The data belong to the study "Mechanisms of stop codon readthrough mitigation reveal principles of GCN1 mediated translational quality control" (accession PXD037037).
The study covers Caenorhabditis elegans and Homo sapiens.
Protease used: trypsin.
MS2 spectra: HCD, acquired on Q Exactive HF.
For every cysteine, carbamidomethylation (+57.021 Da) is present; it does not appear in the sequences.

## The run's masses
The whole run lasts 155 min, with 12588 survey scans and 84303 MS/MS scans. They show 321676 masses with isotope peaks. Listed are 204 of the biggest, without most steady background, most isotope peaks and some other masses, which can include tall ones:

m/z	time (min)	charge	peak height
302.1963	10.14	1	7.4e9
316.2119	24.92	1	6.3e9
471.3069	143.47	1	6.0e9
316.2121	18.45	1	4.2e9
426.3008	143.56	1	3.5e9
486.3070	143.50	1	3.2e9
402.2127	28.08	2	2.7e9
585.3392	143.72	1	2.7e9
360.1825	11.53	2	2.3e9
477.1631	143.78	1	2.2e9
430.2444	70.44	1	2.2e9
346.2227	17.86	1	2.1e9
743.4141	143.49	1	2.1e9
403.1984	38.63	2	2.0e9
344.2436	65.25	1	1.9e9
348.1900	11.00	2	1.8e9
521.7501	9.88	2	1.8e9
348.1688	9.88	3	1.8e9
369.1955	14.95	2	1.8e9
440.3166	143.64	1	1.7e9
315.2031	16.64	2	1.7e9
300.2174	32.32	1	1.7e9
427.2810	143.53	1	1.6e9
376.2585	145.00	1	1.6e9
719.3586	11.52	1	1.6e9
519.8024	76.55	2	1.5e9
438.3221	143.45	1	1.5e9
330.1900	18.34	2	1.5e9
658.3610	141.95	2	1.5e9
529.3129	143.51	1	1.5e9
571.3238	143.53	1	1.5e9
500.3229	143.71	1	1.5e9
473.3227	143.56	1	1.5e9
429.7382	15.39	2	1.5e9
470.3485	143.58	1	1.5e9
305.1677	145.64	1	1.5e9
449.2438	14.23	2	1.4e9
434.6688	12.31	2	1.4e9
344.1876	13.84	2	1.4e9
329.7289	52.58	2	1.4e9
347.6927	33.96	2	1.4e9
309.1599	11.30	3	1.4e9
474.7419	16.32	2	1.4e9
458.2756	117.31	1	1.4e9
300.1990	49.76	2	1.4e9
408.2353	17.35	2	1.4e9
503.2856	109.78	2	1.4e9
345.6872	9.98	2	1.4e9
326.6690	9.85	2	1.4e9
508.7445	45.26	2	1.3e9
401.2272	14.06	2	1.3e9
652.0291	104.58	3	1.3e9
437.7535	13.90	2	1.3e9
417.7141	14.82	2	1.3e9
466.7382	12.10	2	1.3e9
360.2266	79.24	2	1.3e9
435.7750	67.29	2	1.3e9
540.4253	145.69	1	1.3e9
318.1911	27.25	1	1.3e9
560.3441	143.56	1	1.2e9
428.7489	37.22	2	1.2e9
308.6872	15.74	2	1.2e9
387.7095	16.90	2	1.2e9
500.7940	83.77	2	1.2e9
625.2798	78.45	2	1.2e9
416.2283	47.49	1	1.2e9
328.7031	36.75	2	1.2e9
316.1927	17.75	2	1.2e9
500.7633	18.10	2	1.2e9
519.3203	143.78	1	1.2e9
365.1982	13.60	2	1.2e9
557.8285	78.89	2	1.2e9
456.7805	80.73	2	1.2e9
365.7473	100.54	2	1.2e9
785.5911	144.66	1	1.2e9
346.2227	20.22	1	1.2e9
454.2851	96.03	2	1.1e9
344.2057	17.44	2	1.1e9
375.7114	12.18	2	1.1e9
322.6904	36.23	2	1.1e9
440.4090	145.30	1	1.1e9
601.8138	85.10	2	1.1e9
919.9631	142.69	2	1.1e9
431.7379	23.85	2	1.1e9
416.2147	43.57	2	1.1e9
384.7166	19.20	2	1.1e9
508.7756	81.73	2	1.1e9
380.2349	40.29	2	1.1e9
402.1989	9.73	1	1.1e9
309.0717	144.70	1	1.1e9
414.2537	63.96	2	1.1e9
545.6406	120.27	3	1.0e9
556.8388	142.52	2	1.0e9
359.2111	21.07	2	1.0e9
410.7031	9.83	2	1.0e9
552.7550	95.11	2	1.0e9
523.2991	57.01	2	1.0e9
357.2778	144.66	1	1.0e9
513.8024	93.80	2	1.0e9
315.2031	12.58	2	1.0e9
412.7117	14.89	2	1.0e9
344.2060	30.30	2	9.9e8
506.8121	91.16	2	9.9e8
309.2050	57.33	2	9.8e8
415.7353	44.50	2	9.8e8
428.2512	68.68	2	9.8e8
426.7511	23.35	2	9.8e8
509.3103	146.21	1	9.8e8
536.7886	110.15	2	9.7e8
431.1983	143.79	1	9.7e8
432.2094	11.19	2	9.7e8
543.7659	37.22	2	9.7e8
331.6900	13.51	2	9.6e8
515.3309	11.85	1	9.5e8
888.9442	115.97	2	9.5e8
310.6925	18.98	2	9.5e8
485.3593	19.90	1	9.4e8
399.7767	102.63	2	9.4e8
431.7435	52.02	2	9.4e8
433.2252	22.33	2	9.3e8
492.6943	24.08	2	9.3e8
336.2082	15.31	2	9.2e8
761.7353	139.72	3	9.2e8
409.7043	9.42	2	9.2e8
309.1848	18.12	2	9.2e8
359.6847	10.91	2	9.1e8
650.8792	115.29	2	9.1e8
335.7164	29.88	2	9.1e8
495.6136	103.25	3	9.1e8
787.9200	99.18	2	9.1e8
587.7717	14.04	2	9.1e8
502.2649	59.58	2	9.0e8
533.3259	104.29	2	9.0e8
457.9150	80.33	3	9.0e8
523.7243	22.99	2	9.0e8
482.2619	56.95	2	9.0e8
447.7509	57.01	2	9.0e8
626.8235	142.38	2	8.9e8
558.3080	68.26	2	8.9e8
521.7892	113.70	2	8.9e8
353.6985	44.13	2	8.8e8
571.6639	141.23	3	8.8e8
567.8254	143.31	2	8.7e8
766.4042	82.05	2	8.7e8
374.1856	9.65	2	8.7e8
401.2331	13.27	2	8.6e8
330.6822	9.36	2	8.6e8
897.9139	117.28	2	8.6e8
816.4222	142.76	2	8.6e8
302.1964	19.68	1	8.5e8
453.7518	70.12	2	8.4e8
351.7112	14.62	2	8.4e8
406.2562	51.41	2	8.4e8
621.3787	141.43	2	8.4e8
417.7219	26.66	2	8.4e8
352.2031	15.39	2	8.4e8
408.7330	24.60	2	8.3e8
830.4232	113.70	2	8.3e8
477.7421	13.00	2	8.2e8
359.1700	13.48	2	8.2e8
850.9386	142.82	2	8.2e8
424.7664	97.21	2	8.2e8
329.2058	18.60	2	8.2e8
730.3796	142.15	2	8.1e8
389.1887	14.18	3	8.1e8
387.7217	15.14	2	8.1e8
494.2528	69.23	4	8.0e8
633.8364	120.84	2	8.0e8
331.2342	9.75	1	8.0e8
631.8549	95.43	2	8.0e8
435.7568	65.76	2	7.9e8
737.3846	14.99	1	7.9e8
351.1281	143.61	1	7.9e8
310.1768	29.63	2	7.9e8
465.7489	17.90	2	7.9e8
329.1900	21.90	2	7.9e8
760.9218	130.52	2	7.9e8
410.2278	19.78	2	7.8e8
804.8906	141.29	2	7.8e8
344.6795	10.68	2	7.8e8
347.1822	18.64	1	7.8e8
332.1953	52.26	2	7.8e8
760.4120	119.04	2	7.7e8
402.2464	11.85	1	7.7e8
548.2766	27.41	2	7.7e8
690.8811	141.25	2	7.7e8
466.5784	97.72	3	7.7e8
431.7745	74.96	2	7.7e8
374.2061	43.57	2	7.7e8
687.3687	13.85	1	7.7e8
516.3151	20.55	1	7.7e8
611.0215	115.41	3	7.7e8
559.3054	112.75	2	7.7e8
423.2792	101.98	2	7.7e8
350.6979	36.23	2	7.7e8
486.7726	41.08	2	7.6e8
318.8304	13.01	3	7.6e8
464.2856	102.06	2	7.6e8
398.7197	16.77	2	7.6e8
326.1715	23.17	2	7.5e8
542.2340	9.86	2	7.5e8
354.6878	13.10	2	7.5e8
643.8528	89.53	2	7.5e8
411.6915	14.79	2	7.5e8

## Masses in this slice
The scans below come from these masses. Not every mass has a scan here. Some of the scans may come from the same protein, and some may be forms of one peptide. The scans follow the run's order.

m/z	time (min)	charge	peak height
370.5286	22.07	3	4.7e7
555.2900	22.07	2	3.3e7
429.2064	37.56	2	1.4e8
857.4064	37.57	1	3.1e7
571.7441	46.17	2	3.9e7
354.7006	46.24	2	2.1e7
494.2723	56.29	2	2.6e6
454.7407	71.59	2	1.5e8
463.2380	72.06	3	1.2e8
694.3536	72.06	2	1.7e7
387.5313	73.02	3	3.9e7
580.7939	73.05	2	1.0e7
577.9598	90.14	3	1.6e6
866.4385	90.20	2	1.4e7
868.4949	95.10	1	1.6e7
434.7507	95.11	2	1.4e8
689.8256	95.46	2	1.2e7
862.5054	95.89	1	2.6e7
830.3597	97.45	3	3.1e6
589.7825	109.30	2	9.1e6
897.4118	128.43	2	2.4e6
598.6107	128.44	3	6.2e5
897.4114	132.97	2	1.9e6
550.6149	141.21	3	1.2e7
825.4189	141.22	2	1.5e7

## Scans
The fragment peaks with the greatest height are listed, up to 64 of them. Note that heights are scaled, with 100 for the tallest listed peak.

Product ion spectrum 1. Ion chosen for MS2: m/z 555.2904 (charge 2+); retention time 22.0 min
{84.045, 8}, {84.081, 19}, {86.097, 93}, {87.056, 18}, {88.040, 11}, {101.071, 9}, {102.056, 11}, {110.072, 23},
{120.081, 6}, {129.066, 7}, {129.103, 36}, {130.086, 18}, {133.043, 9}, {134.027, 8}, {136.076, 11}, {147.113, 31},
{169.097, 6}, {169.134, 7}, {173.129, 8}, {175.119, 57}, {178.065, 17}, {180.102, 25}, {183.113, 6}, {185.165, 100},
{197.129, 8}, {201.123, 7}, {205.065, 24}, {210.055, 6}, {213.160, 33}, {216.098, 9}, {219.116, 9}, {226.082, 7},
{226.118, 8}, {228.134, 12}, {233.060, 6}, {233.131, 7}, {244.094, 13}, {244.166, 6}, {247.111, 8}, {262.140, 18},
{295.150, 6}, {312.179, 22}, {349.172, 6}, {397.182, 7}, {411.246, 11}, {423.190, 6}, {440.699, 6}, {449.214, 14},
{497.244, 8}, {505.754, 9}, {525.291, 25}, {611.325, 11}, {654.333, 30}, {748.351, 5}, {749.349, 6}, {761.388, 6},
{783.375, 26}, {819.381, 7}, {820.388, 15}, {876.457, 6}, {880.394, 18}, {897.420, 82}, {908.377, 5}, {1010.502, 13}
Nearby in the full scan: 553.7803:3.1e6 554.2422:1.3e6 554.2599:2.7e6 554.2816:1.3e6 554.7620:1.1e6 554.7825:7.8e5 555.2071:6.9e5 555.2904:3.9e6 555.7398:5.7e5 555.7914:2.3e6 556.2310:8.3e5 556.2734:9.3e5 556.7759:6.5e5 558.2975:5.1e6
First choice: VLNEENVHR
P(correct): 0.99
Other candidates: none close
Protein: Probable clathrin heavy chain 1 (chc-1, P34574)
Ion assignments:
175.119  y1
312.179  y2
411.246  y3
525.291  y4
654.333  y5
783.375  y6
897.420  y7
449.214  y7^2
1010.502  y8
505.754  y8^2
213.160  b2
295.150  y2-NH3
880.394  y7-NH3
440.699  y7-NH3^2
497.244  y8-NH3^2
185.165  a2
216.098  internal NE-CO
226.082  internal NE-H2O
228.134  internal LN
244.094  internal NE
84.045  Imm-E-H2O
86.097  Imm-L/I
87.056  Imm-N
102.056  Imm-E
110.072  Imm-H

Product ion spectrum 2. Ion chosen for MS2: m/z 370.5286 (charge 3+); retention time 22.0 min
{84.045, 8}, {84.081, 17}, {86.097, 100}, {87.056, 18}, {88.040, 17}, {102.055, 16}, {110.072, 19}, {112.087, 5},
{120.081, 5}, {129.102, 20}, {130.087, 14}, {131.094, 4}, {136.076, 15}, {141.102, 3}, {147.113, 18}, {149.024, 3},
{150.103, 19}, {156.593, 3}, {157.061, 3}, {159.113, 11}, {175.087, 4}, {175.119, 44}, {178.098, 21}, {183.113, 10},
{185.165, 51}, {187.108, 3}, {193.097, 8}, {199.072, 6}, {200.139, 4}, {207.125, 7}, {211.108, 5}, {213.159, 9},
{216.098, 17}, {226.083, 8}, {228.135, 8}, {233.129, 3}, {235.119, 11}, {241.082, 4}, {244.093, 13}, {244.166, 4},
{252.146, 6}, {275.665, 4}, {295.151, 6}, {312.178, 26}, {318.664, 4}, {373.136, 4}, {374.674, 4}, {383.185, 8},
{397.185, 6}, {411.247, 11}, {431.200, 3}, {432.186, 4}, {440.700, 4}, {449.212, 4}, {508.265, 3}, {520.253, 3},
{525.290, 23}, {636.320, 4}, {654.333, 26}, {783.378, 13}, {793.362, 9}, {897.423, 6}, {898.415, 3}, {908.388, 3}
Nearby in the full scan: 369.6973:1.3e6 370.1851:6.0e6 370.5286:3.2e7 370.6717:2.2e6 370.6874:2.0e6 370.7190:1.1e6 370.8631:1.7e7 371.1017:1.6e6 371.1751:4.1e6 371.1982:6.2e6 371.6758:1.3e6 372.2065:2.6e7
Same neutral mass as scan 1, at another charge and at about the same time. Shared peaks include scan 1's y1, y2, y3, y4, y5, y6, y7 and y7^2.
First choice: VLNEENVHR
P(correct): 0.99
Other candidates: none close
Protein: Probable clathrin heavy chain 1 (chc-1, P34574)
Ion assignments:
175.119  y1
312.178  y2
156.593  y2^2
411.247  y3
525.290  y4
654.333  y5
783.378  y6
897.423  y7
449.212  y7^2
213.159  b2
295.151  y2-NH3
508.265  y4-NH3
636.320  y5-H2O
318.664  y5-H2O^2
383.185  y6-H2O^2
440.700  y7-NH3^2
185.165  a2
200.139  internal LN-CO
216.098  internal NE-CO
226.083  internal NE-H2O
228.135  internal LN
244.093  internal NE
373.136  internal NEE
84.045  Imm-E-H2O
86.097  Imm-L/I
87.056  Imm-N
102.055  Imm-E
110.072  Imm-H
112.087  Imm-R-NH3

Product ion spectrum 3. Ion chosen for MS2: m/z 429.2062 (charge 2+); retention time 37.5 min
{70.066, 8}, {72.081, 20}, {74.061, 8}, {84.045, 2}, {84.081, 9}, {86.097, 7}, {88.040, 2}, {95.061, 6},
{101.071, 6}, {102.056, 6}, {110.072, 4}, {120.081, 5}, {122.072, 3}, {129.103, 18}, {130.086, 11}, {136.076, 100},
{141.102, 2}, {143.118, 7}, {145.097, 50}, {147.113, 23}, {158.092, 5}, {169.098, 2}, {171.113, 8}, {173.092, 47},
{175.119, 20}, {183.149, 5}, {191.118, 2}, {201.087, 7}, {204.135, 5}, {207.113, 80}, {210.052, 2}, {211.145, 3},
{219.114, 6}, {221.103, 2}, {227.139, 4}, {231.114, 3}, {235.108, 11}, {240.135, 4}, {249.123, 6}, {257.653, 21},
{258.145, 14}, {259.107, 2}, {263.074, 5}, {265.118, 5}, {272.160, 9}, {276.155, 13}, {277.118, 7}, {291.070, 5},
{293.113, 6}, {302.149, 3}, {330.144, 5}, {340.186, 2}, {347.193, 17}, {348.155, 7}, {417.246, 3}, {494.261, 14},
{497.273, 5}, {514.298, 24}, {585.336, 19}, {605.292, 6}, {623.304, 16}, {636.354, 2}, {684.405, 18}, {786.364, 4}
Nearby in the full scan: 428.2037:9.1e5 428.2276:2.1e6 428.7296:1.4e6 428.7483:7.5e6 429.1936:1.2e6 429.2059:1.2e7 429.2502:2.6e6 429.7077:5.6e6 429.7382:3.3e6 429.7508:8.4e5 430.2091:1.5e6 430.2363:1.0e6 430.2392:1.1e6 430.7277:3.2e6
First choice: AYEFAEK
P(correct): 0.99
Other candidates: none close
Protein: Probable clathrin heavy chain 1 (chc-1, P34574)
Ion assignments:
147.113  y1
276.155  y2
347.193  y3
494.261  y4
623.304  y5
786.364  y6
235.108  b2
129.103  y1-H2O
130.086  y1-NH3
258.145  y2-H2O
605.292  y5-H2O
207.113  a2
191.118  internal FA-CO
201.087  internal AE
219.114  internal FA
249.123  internal EF-CO
259.107  internal EF-H2O
265.118  internal YE-CO
277.118  internal EF
293.113  internal YE
330.144  internal EFA-H2O
348.155  internal EFA
84.045  Imm-E-H2O
84.081  Imm-K-NH3
102.056  Imm-E
120.081  Imm-F
136.076  Imm-Y
Another precursor seems to contribute: TAVAPIER (2+), giving b2 173.092, y1 175.119, b3 272.160, y3 417.246, y4 514.298, y5 585.336, y6 684.405

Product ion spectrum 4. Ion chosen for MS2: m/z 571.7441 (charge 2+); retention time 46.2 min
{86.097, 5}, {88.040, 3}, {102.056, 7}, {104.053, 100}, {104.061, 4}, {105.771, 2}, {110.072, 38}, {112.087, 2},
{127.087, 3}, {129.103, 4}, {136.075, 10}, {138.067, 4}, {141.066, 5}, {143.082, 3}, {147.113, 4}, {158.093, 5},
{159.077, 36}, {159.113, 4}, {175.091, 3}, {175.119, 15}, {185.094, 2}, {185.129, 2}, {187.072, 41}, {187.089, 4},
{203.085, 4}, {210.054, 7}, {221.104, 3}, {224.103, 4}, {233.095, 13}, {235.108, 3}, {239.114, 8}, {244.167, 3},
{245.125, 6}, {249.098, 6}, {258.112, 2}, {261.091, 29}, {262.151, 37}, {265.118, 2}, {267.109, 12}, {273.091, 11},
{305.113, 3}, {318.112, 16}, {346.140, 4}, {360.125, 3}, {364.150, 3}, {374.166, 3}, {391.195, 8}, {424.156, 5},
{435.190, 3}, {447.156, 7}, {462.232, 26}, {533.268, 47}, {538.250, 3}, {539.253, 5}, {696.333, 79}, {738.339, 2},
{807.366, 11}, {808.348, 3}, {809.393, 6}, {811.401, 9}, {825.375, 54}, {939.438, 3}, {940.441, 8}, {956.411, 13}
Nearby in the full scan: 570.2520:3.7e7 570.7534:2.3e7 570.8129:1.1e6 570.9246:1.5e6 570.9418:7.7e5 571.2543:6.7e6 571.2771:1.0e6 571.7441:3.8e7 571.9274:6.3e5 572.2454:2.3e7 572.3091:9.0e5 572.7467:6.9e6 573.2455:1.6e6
First choice: DAMEYAAESR
P(correct): 0.99
Other candidates: none close
Protein: Probable clathrin heavy chain 1 (chc-1, P34574)
Ion assignments:
175.119  y1
262.151  y2
391.195  y3
462.232  y4
533.268  y5
696.333  y6
825.375  y7
956.411  y8
187.072  b2
318.112  b3
447.156  b4
158.093  y1-NH3
245.125  y2-NH3
374.166  y3-NH3
807.366  y7-H2O
808.348  y7-NH3
88.040  a1
159.077  a2
143.082  internal AA
175.091  internal AM-CO
203.085  internal AM
233.095  internal ME-CO
235.108  internal YA
261.091  internal ME
346.140  internal EYA-H2O
364.150  internal EYA
424.156  internal MEY
435.190  internal EYAA
102.056  Imm-E
104.053  Imm-M
112.087  Imm-R-NH3
136.075  Imm-Y

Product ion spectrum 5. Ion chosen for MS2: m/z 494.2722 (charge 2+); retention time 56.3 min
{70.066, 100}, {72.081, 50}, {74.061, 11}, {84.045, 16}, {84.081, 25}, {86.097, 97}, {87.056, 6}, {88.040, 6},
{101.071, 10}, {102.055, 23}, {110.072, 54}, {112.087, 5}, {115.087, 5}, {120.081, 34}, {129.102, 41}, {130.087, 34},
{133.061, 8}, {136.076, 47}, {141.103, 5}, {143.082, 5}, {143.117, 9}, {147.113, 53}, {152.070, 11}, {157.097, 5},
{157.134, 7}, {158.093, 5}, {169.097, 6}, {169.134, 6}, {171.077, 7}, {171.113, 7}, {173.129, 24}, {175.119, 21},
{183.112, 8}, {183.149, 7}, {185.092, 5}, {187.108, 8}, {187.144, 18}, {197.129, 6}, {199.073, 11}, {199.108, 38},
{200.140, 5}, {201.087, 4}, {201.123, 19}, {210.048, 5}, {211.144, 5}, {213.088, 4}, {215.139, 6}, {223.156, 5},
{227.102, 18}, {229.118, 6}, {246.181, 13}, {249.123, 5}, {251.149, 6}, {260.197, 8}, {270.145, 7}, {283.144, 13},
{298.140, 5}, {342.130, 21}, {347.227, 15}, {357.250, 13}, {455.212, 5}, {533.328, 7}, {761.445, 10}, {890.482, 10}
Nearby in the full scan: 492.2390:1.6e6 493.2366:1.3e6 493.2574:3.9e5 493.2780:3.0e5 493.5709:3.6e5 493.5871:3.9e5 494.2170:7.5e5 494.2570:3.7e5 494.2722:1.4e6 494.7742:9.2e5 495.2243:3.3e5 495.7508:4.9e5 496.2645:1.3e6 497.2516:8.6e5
First choice: PEDISVTVK
P(correct): 0.99
Other candidates: none close
Protein: Probable clathrin heavy chain 1 (chc-1, P34574)
Ion assignments:
147.113  y1
246.181  y2
347.227  y3
533.328  y5
761.445  y7
890.482  y8
227.102  b2
342.130  b3
455.212  b4
129.102  y1-H2O
130.087  y1-NH3
215.139  y4-NH3^2
199.108  a2
169.097  internal SV-H2O
173.129  internal IS-CO
183.112  internal IS-H2O
187.108  internal SV
201.123  internal IS
229.118  internal DI
70.066  Imm-P
72.081  Imm-V
74.061  Imm-T
84.045  Imm-E-H2O
84.081  Imm-K-NH3
86.097  Imm-L/I
88.040  Imm-D
102.055  Imm-E

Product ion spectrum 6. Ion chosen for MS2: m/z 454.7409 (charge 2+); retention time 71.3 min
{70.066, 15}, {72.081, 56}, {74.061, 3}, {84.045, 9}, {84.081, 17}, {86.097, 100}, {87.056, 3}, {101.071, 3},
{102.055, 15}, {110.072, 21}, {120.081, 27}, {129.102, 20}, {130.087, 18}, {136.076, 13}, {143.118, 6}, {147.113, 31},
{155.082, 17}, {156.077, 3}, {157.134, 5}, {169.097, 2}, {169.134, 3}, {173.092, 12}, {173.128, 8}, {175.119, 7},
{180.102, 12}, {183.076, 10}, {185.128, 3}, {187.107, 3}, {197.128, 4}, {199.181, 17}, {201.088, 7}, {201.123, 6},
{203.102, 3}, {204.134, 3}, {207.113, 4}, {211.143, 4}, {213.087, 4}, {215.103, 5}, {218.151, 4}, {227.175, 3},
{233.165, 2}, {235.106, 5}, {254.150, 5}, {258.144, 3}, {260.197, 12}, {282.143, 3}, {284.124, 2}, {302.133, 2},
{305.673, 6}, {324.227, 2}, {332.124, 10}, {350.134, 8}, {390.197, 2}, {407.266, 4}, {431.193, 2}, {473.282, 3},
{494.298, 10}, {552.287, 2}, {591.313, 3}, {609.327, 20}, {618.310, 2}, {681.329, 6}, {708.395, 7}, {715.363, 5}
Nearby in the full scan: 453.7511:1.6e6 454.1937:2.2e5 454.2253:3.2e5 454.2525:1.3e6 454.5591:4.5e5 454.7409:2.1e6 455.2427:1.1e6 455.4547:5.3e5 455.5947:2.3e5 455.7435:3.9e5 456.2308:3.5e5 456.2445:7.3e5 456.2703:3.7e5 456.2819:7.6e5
First choice: EAVDSFIK
P(correct): 0.99
Other candidates: none close
Protein: Probable clathrin heavy chain 1 (chc-1, P34574)
Ion assignments:
147.113  y1
260.197  y2
407.266  y3
494.298  y4
609.327  y5
708.395  y6
201.088  b2
129.102  y1-H2O
130.087  y1-NH3
591.313  y5-H2O
183.076  b2-H2O
282.143  b3-H2O
102.055  a1
173.092  a2
187.107  internal VD-CO
207.113  internal SF-CO
215.103  internal VD
235.106  internal SF
284.124  internal VDS-H2O
302.133  internal VDS
332.124  internal DSF-H2O
350.134  internal DSF
72.081  Imm-V
84.045  Imm-E-H2O
84.081  Imm-K-NH3
86.097  Imm-L/I
120.081  Imm-F

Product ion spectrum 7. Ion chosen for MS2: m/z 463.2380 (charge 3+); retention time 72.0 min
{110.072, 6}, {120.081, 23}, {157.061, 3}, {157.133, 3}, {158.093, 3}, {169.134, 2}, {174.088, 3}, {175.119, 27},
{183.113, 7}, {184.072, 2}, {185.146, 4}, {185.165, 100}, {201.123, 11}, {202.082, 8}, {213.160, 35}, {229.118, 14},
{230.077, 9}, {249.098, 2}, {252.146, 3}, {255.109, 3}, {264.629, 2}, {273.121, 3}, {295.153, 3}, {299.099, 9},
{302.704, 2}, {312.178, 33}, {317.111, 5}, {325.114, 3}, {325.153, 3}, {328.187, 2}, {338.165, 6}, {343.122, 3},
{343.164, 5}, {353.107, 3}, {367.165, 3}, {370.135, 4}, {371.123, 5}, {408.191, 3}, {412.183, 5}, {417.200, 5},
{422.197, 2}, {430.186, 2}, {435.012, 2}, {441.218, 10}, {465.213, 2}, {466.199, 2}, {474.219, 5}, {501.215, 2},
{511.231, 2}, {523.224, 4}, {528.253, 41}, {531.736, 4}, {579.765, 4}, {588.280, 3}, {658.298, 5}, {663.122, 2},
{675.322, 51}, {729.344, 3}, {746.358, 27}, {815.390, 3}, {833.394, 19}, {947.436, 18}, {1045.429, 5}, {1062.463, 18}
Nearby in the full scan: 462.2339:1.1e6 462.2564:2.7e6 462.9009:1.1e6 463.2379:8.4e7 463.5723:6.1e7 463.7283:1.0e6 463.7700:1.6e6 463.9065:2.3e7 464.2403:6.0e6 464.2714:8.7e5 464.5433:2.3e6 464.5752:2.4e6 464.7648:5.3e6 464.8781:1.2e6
First choice: IVLDNSAFSEHR
P(correct): 0.99
Other candidates: none close
Protein: Probable clathrin heavy chain 1 (chc-1, P34574)
Ion assignments:
175.119  y1
312.178  y2
441.218  y3
528.253  y4
264.629  y4^2
675.322  y5
338.165  y5^2
746.358  y6
833.394  y7
417.200  y7^2
947.436  y8
474.219  y8^2
1062.463  y9
531.736  y9^2
588.280  y10^2
213.160  b2
158.093  y1-NH3
295.153  y2-NH3
511.231  y4-NH3
658.298  y5-NH3
408.191  y7-H2O^2
465.213  y8-H2O^2
1045.429  y9-NH3
523.224  y9-NH3^2
579.765  y10-NH3^2
185.165  a2
174.088  internal NS-CO
184.072  internal NS-H2O
201.123  internal LD-CO
202.082  internal NS
229.118  internal LD
230.077  internal DN
255.109  internal NSA-H2O
273.121  internal NSA
299.099  internal DNS-H2O
317.111  internal DNS
328.187  internal VLD
343.164  internal LDN
110.072  Imm-H
120.081  Imm-F

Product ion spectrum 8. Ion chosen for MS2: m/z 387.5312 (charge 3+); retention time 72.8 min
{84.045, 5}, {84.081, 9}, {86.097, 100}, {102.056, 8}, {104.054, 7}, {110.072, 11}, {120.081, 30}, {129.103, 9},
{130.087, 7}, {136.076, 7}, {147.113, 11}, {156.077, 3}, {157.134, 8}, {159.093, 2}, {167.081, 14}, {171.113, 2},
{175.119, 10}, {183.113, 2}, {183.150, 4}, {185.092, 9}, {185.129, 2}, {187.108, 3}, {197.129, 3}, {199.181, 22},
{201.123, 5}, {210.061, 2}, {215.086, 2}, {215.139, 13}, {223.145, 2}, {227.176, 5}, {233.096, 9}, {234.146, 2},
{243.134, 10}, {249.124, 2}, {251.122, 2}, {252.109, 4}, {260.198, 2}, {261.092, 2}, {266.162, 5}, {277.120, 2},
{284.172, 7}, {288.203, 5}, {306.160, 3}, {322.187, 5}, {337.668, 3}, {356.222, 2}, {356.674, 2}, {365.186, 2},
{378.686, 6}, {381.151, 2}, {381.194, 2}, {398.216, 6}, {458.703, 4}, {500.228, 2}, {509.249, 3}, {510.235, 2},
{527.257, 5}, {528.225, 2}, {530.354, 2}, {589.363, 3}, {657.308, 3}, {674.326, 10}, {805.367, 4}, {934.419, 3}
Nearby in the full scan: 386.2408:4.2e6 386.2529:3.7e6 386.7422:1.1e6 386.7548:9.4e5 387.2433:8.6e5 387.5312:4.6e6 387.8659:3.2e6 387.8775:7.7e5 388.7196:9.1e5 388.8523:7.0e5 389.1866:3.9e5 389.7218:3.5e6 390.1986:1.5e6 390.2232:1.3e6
First choice: LIEMFENHK
P(correct): 0.99
Other candidates: none close
Protein: Probable clathrin heavy chain 1 (chc-1, P34574)
Ion assignments:
147.113  y1
284.172  y2
398.216  y3
527.257  y4
674.326  y5
337.668  y5^2
805.367  y6
934.419  y7
227.176  b2
356.222  b3
129.103  y1-H2O
130.087  y1-NH3
266.162  y2-H2O
509.249  y4-H2O
510.235  y4-NH3
458.703  y7-H2O^2
199.181  a2
215.139  internal IE-CO
233.096  internal EM-CO
243.134  internal IE
249.124  internal FE-CO
252.109  internal NH
261.092  internal EM
277.120  internal FE
381.151  internal ENH
84.045  Imm-E-H2O
84.081  Imm-K-NH3
86.097  Imm-L/I
102.056  Imm-E
104.054  Imm-M
110.072  Imm-H
120.081  Imm-F

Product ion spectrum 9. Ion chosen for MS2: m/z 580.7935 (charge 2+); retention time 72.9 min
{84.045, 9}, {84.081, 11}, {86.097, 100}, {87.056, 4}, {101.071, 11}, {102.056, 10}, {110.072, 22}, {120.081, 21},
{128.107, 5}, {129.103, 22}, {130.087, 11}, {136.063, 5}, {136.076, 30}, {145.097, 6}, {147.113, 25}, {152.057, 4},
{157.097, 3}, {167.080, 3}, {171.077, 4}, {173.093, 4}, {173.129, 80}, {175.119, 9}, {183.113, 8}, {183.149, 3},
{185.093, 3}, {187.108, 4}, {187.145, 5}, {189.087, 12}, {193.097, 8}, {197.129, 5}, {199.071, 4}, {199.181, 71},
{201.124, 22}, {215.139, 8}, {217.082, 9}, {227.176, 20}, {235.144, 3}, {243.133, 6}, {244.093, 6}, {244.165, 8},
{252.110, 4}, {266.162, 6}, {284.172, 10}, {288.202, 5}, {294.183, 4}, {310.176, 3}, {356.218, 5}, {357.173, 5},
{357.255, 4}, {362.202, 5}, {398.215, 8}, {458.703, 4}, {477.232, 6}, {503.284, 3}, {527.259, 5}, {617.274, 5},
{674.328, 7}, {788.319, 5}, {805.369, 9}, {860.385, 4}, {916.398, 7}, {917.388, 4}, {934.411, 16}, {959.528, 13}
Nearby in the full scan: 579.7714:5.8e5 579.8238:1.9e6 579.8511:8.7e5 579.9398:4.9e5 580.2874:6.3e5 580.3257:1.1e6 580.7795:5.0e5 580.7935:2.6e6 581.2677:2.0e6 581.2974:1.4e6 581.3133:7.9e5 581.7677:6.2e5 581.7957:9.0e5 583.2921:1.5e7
The same neutral mass as scan 8, in a different charge state and at about the same time. Recurring here: scan 8's b3, y1, y2, y3, y4, y5, y6 and y7.
First choice: LIEMFENHK
P(correct): 0.99
Other candidates: none close
Protein: Probable clathrin heavy chain 1 (chc-1, P34574)
Ion assignments:
147.113  y1
284.172  y2
398.215  y3
527.259  y4
674.328  y5
805.369  y6
934.411  y7
227.176  b2
356.218  b3
129.103  y1-H2O
130.087  y1-NH3
266.162  y2-H2O
916.398  y7-H2O
917.388  y7-NH3
458.703  y7-H2O^2
860.385  b7-NH3
199.181  a2
215.139  internal IE-CO
243.133  internal IE
244.093  internal EN
252.110  internal NH
84.045  Imm-E-H2O
84.081  Imm-K-NH3
86.097  Imm-L/I
87.056  Imm-N
102.056  Imm-E
110.072  Imm-H
120.081  Imm-F

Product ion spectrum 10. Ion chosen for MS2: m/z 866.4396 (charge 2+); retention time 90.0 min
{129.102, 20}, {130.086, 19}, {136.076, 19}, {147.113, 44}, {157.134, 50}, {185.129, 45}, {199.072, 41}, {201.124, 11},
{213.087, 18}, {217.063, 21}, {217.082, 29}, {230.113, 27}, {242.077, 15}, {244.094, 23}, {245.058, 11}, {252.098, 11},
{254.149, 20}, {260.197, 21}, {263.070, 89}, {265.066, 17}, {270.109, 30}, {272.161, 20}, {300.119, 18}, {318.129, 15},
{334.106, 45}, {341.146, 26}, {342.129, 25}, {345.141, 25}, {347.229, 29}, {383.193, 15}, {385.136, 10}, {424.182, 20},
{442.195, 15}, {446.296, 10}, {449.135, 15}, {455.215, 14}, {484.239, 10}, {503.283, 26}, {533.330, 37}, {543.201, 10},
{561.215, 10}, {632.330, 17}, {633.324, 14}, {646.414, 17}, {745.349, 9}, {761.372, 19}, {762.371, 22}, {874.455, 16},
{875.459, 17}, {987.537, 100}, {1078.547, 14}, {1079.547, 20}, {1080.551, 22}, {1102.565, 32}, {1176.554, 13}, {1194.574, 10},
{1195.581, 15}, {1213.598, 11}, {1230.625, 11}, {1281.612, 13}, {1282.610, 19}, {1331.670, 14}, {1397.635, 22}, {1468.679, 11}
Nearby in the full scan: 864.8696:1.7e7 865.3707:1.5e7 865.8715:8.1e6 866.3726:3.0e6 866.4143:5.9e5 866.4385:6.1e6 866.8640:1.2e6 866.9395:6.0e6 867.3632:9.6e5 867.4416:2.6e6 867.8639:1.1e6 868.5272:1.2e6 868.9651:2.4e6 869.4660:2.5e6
Compared with scan 5, the neutral mass is about 744.33 Da heavier. Shared peaks include that scan's y1, y3 and y5.
First choice: ALSETQDPEDISVTVK
P(correct): 0.99
Other candidates: none close
Protein: Probable clathrin heavy chain 1 (chc-1, P34574)
Ion assignments:
147.113  y1
347.229  y3
446.296  y4
533.330  y5
646.414  y6
987.537  y9
1102.565  y10
1230.625  y11
1331.670  y12
185.129  b2
272.161  b3
129.102  y1-H2O
130.086  y1-NH3
1213.598  y11-NH3
254.149  b3-H2O
383.193  b4-H2O
484.239  b5-H2O
1468.679  b14-H2O
157.134  a2
300.119  internal SET-H2O
318.129  internal SET
341.146  internal QDP
342.129  internal DPE
345.141  internal TQD
442.195  internal TQDP
455.215  internal PEDI

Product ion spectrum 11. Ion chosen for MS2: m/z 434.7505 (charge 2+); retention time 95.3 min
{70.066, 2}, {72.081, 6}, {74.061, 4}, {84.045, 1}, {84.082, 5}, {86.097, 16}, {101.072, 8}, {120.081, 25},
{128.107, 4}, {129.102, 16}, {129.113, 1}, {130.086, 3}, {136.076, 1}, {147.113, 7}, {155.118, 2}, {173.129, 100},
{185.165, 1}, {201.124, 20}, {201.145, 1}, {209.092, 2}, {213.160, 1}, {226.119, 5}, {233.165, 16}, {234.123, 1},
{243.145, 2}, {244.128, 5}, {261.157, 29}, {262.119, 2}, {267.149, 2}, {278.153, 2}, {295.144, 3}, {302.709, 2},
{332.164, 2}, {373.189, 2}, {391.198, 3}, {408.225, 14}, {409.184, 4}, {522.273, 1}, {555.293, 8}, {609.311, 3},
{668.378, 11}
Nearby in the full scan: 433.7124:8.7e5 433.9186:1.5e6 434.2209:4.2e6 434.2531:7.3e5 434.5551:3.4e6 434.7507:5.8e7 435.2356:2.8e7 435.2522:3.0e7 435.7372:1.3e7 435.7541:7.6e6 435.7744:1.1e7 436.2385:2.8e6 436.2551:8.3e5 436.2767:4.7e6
First choice: TVLFFNK
P(correct): 0.99
Other candidates: none close
Protein: Probable clathrin heavy chain 1 (chc-1, P34574)
Ion assignments:
147.113  y1
261.157  y2
408.225  y3
555.293  y4
278.153  y4^2
668.378  y5
201.124  b2
129.102  y1-H2O
130.086  y1-NH3
243.145  y2-H2O
244.128  y2-NH3
391.198  y3-NH3
74.061  a1
173.129  a2
185.165  internal VL-CO
213.160  internal VL
234.123  internal FN-CO
262.119  internal FN
267.149  internal FF-CO
295.144  internal FF
522.273  internal LFFN
72.081  Imm-V
84.082  Imm-K-NH3
86.097  Imm-L/I
120.081  Imm-F

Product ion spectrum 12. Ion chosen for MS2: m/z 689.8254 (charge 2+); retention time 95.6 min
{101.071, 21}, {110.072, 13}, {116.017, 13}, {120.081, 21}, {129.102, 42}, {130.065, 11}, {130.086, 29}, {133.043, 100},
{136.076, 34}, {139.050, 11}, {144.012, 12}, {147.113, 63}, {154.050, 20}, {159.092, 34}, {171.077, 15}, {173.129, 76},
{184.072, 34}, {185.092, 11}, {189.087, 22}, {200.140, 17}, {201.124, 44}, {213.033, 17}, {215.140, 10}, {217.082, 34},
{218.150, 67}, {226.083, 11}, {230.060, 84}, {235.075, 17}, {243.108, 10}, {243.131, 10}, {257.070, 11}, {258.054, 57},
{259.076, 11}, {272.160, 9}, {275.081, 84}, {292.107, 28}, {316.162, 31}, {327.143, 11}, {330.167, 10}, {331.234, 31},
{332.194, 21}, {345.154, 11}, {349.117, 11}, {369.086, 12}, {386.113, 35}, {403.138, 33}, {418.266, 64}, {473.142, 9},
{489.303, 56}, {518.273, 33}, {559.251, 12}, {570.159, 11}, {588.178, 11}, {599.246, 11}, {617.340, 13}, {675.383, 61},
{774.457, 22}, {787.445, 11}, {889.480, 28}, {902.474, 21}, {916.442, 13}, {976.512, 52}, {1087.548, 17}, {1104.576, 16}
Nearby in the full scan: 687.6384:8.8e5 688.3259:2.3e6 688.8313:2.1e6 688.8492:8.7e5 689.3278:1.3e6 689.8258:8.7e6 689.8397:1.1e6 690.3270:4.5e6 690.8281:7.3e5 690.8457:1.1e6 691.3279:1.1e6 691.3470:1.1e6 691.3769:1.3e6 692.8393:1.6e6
First choice: CNQSDVWASLAK
P(correct): 0.99
Other candidates: none close
Protein: Probable clathrin heavy chain 1 (chc-1, P34574)
Ion assignments:
147.113  y1
218.150  y2
331.234  y3
418.266  y4
489.303  y5
675.383  y6
774.457  y7
889.480  y8
976.512  y9
1104.576  y10
275.081  b2
403.138  b3
129.102  y1-H2O
130.086  y1-NH3
200.140  y2-H2O
201.124  y2-NH3
1087.548  y10-NH3
257.070  b2-H2O
258.054  b2-NH3
386.113  b3-NH3
473.142  b4-NH3
588.178  b5-NH3
133.043  a1
243.108  internal NQ
272.160  internal ASL
327.143  internal WAS-H2O
345.154  internal WAS
101.071  Imm-Q
159.092  Imm-W
Another precursor seems to contribute: SIEM[Oxidation]DGLVWGGAK (2+), giving b3 330.167, y4 332.194, y5 518.273, y6 617.340, y8 787.445, y9 902.474

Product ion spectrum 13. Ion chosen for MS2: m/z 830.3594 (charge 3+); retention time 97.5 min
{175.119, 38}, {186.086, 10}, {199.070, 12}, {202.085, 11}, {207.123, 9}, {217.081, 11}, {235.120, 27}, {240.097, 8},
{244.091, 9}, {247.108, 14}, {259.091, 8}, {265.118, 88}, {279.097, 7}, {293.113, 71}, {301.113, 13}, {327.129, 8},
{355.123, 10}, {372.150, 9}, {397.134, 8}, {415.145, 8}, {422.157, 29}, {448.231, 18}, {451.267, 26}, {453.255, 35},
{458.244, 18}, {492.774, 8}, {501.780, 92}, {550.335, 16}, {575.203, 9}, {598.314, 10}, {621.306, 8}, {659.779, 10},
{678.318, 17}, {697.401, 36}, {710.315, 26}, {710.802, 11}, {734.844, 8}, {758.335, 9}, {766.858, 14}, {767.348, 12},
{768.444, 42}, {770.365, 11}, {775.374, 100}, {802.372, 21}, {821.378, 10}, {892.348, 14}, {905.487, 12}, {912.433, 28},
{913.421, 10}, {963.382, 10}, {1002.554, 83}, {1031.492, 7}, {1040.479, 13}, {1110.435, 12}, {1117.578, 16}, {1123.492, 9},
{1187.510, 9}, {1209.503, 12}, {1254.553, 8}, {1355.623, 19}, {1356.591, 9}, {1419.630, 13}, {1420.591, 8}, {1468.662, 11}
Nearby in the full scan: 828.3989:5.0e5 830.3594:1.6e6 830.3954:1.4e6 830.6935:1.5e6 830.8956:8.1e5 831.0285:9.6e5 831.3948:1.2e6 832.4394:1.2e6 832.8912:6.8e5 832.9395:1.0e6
First choice: YEEYDNAALTMM[Oxidation]QHPTESWR selected as M+1
P(correct): 0.80
Other candidates: YEEYDNAALTM[Oxidation]MQHPTESWR selected as M+1 (0.15)
The peaks do not settle the modification site.
Protein: Probable clathrin heavy chain 1 (chc-1, P34574)
Ion assignments (best match):
175.119  y1
448.231  y3
678.318  y5
775.374  y6
912.433  y7
1040.479  y8
1187.510  y9
659.779  y10^2
1419.630  y11
710.315  y11^2
766.858  y12^2
802.372  y13^2
293.113  b2
422.157  b3
758.335  y6-NH3
1355.623  y11-CH4SO
265.118  a2
301.113  internal DNA
372.150  internal DNAA

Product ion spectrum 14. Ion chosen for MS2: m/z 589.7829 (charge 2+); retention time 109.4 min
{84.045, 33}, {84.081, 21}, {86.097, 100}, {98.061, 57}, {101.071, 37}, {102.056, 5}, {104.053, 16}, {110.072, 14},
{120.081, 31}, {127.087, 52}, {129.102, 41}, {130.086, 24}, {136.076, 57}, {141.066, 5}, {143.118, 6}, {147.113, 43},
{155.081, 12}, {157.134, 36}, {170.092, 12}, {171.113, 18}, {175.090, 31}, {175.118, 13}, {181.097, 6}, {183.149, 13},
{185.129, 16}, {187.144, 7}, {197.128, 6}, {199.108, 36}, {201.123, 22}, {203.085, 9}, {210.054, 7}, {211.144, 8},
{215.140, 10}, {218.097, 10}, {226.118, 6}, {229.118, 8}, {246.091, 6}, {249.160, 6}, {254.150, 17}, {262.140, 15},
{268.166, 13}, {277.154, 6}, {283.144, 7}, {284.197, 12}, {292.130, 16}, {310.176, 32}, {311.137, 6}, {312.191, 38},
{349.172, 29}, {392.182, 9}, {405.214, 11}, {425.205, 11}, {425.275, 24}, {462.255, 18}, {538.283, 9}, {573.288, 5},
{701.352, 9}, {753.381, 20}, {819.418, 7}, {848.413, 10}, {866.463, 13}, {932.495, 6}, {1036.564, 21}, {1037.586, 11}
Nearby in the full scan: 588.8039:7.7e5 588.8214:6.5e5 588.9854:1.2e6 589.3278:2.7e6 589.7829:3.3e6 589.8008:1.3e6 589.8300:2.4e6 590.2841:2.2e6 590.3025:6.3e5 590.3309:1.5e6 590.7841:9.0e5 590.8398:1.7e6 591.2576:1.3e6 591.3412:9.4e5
First choice: AMQFYLDYK
P(correct): 0.95
Other candidates: none close
Protein: Probable clathrin heavy chain 1 (chc-1, P34574)
Ion assignments:
147.113  y1
310.176  y2
425.205  y3
538.283  y4
701.352  y5
848.413  y6
203.085  b2
129.102  y1-H2O
130.086  y1-NH3
175.090  a2
392.182  internal YLD
84.045  Imm-Q-NH3
84.081  Imm-K-NH3
86.097  Imm-L/I
101.071  Imm-Q
104.053  Imm-M
120.081  Imm-F
136.076  Imm-Y

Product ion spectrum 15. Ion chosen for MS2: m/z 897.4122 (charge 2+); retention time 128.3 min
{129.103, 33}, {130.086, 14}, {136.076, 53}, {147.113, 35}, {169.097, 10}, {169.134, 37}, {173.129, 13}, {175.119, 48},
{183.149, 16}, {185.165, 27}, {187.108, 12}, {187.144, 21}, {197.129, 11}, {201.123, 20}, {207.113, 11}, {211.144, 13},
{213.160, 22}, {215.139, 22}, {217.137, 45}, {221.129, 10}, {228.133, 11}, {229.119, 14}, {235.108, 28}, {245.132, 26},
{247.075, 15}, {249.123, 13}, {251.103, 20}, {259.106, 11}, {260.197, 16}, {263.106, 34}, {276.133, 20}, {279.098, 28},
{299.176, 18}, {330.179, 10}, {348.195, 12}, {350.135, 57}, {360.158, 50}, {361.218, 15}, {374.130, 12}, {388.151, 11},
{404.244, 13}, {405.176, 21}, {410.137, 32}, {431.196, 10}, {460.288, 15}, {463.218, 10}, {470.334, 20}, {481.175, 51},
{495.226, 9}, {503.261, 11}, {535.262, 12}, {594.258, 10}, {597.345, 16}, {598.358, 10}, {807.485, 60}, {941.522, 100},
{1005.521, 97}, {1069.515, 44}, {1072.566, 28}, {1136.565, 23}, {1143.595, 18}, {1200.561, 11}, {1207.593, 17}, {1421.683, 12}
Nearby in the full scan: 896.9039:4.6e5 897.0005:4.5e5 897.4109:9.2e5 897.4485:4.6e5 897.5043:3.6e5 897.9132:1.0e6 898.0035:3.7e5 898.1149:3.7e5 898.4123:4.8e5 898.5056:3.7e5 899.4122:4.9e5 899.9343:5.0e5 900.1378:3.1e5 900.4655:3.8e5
First choice: IMDYAMPYM[Oxidation]IQVM[Oxidation]R
P(correct): 0.90
Other candidates: none close
Protein: Probable clathrin heavy chain 1 (chc-1, P34574)
Ion assignments:
175.119  y1
1069.515  y8
535.262  y8^2
1200.561  y9
245.132  b2
360.158  b3
594.258  b5
1005.521  y8-CH4SO
503.261  y8-CH4SO^2
1136.565  y9-CH4SO
1207.593  y10-CH4SO
217.137  a2
136.076  Imm-Y

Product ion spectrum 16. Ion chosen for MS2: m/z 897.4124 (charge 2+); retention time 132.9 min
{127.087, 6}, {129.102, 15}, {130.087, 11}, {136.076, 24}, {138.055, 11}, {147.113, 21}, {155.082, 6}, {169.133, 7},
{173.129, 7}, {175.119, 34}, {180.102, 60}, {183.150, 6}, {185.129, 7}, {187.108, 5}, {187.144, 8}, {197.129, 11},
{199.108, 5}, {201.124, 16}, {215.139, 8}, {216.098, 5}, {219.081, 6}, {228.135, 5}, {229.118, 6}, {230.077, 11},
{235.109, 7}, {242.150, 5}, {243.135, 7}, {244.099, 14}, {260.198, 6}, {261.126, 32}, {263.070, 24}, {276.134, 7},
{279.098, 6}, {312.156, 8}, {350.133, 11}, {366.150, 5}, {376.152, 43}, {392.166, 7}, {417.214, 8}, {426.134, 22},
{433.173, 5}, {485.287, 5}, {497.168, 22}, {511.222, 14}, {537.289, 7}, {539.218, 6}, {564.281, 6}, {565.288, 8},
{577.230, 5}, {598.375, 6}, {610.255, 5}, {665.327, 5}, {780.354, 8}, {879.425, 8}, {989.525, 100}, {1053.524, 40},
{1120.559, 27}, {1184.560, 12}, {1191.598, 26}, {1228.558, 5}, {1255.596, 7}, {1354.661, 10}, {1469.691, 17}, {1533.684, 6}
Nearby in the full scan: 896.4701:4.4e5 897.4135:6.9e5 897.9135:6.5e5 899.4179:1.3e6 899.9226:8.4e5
First choice: IM[Oxidation]DYAMPYM[Oxidation]IQVMR
P(correct): 0.60
Other candidates: IM[Oxidation]DYAMPYMIQVM[Oxidation]R (0.30)
The peaks do not settle the modification site.
Protein: Probable clathrin heavy chain 1 (chc-1, P34574)
Ion assignments (best match):
175.119  y1
1053.524  y8
1184.560  y9
1255.596  y10
1533.684  y12
261.126  b2
376.152  b3
539.218  b4
610.255  b5
989.525  y8-CH4SO
1120.559  y9-CH4SO
1191.598  y10-CH4SO
1354.661  y11-CH4SO
1469.691  y12-CH4SO
197.129  b2-CH4SO
312.156  b3-CH4SO
511.222  a4
350.133  internal DYA
366.150  internal YAM
392.166  internal MPY
426.134  internal M[Oxidation]DY
497.168  internal M[Oxidation]DYA
136.076  Imm-Y

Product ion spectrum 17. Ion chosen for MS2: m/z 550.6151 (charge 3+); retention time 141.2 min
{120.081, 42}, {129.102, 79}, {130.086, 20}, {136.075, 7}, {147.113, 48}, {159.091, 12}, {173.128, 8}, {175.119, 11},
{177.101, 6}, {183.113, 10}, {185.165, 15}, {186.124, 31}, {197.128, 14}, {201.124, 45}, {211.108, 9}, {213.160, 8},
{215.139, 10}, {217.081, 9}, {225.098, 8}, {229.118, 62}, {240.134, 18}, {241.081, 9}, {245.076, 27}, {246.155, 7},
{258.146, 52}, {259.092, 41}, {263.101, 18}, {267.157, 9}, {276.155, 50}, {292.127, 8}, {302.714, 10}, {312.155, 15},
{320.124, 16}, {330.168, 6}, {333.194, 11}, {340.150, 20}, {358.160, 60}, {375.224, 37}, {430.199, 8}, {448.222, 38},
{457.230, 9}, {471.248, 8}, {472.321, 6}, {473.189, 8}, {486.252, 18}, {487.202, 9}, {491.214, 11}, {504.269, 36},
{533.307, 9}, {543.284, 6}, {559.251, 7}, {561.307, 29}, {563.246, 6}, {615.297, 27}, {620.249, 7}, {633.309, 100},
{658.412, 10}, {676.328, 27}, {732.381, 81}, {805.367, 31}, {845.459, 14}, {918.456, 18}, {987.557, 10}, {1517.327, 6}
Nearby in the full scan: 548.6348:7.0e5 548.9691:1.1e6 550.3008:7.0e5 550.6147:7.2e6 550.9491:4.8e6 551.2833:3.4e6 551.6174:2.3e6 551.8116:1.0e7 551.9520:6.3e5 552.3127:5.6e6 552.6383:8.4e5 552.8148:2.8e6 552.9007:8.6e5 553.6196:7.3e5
First choice: GKFDIDELVEEVEK
P(correct): 0.99
Other candidates: none close
Protein: Probable clathrin heavy chain 1 (chc-1, P34574)
Ion assignments:
147.113  y1
276.155  y2
375.224  y3
504.269  y4
633.309  y5
732.381  y6
845.459  y7
186.124  b2
333.194  b3
448.222  b4
561.307  b5
676.328  b6
805.367  b7
918.456  b8
129.102  y1-H2O
130.086  y1-NH3
258.146  y2-H2O
486.252  y4-H2O
615.297  y5-H2O
543.284  b5-H2O
533.307  a5
185.165  internal LV-CO
201.124  internal DI-CO
213.160  internal LV
217.081  internal DE-CO
229.118  internal DI
241.081  internal EE-H2O
245.076  internal DE
259.092  internal EE
263.101  internal FD
340.150  internal IDE-H2O
358.160  internal IDE
457.230  internal DELV
471.248  internal IDEL
473.189  internal DIDE
487.202  internal EEVE
491.214  internal FDID
120.081  Imm-F

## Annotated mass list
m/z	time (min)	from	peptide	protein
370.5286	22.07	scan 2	VLNEENVHR	chc-1
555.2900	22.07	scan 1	VLNEENVHR	chc-1
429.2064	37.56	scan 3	AYEFAEK	chc-1
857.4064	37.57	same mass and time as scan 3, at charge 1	AYEFAEK	chc-1
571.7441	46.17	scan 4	DAMEYAAESR	chc-1
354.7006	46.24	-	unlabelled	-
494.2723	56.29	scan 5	PEDISVTVK	chc-1
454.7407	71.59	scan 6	EAVDSFIK	chc-1
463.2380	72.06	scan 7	IVLDNSAFSEHR	chc-1
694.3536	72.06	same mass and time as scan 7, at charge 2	IVLDNSAFSEHR	chc-1
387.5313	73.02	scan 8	LIEMFENHK	chc-1
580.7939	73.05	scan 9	LIEMFENHK	chc-1
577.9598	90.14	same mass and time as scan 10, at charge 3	ALSETQDPEDISVTVK	chc-1
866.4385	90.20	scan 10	ALSETQDPEDISVTVK	chc-1
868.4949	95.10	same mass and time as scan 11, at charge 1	TVLFFNK	chc-1
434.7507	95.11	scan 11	TVLFFNK	chc-1
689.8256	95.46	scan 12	CNQSDVWASLAK	chc-1
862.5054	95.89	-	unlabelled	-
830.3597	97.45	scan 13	YEEYDNAALTMM[Oxidation]QHPTESWR selected as M+1 (site uncertain)	chc-1
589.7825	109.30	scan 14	AMQFYLDYK	chc-1
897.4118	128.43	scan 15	IMDYAMPYM[Oxidation]IQVM[Oxidation]R	chc-1
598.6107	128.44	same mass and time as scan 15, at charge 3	IMDYAMPYM[Oxidation]IQVM[Oxidation]R	chc-1
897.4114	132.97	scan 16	IM[Oxidation]DYAMPYM[Oxidation]IQVMR (site uncertain)	chc-1
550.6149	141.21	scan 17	GKFDIDELVEEVEK	chc-1
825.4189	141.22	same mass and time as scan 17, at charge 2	GKFDIDELVEEVEK	chc-1

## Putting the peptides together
- Scans 1, 2, 3, 4, 5, 6, 7, 8, 9, 10, 11, 12, 13, 14, 15, 16 and 17: 14 peptides of Probable clathrin heavy chain 1 (chc-1, P34574). These scans cover residues 700-708, 840-853, 961-969, 980-995, 1013-1024, 1097-1115, 1125-1132, 1370-1389, 1409-1417, 1437-1443, 1538-1547 and 1593-1606 of its 1681 residues.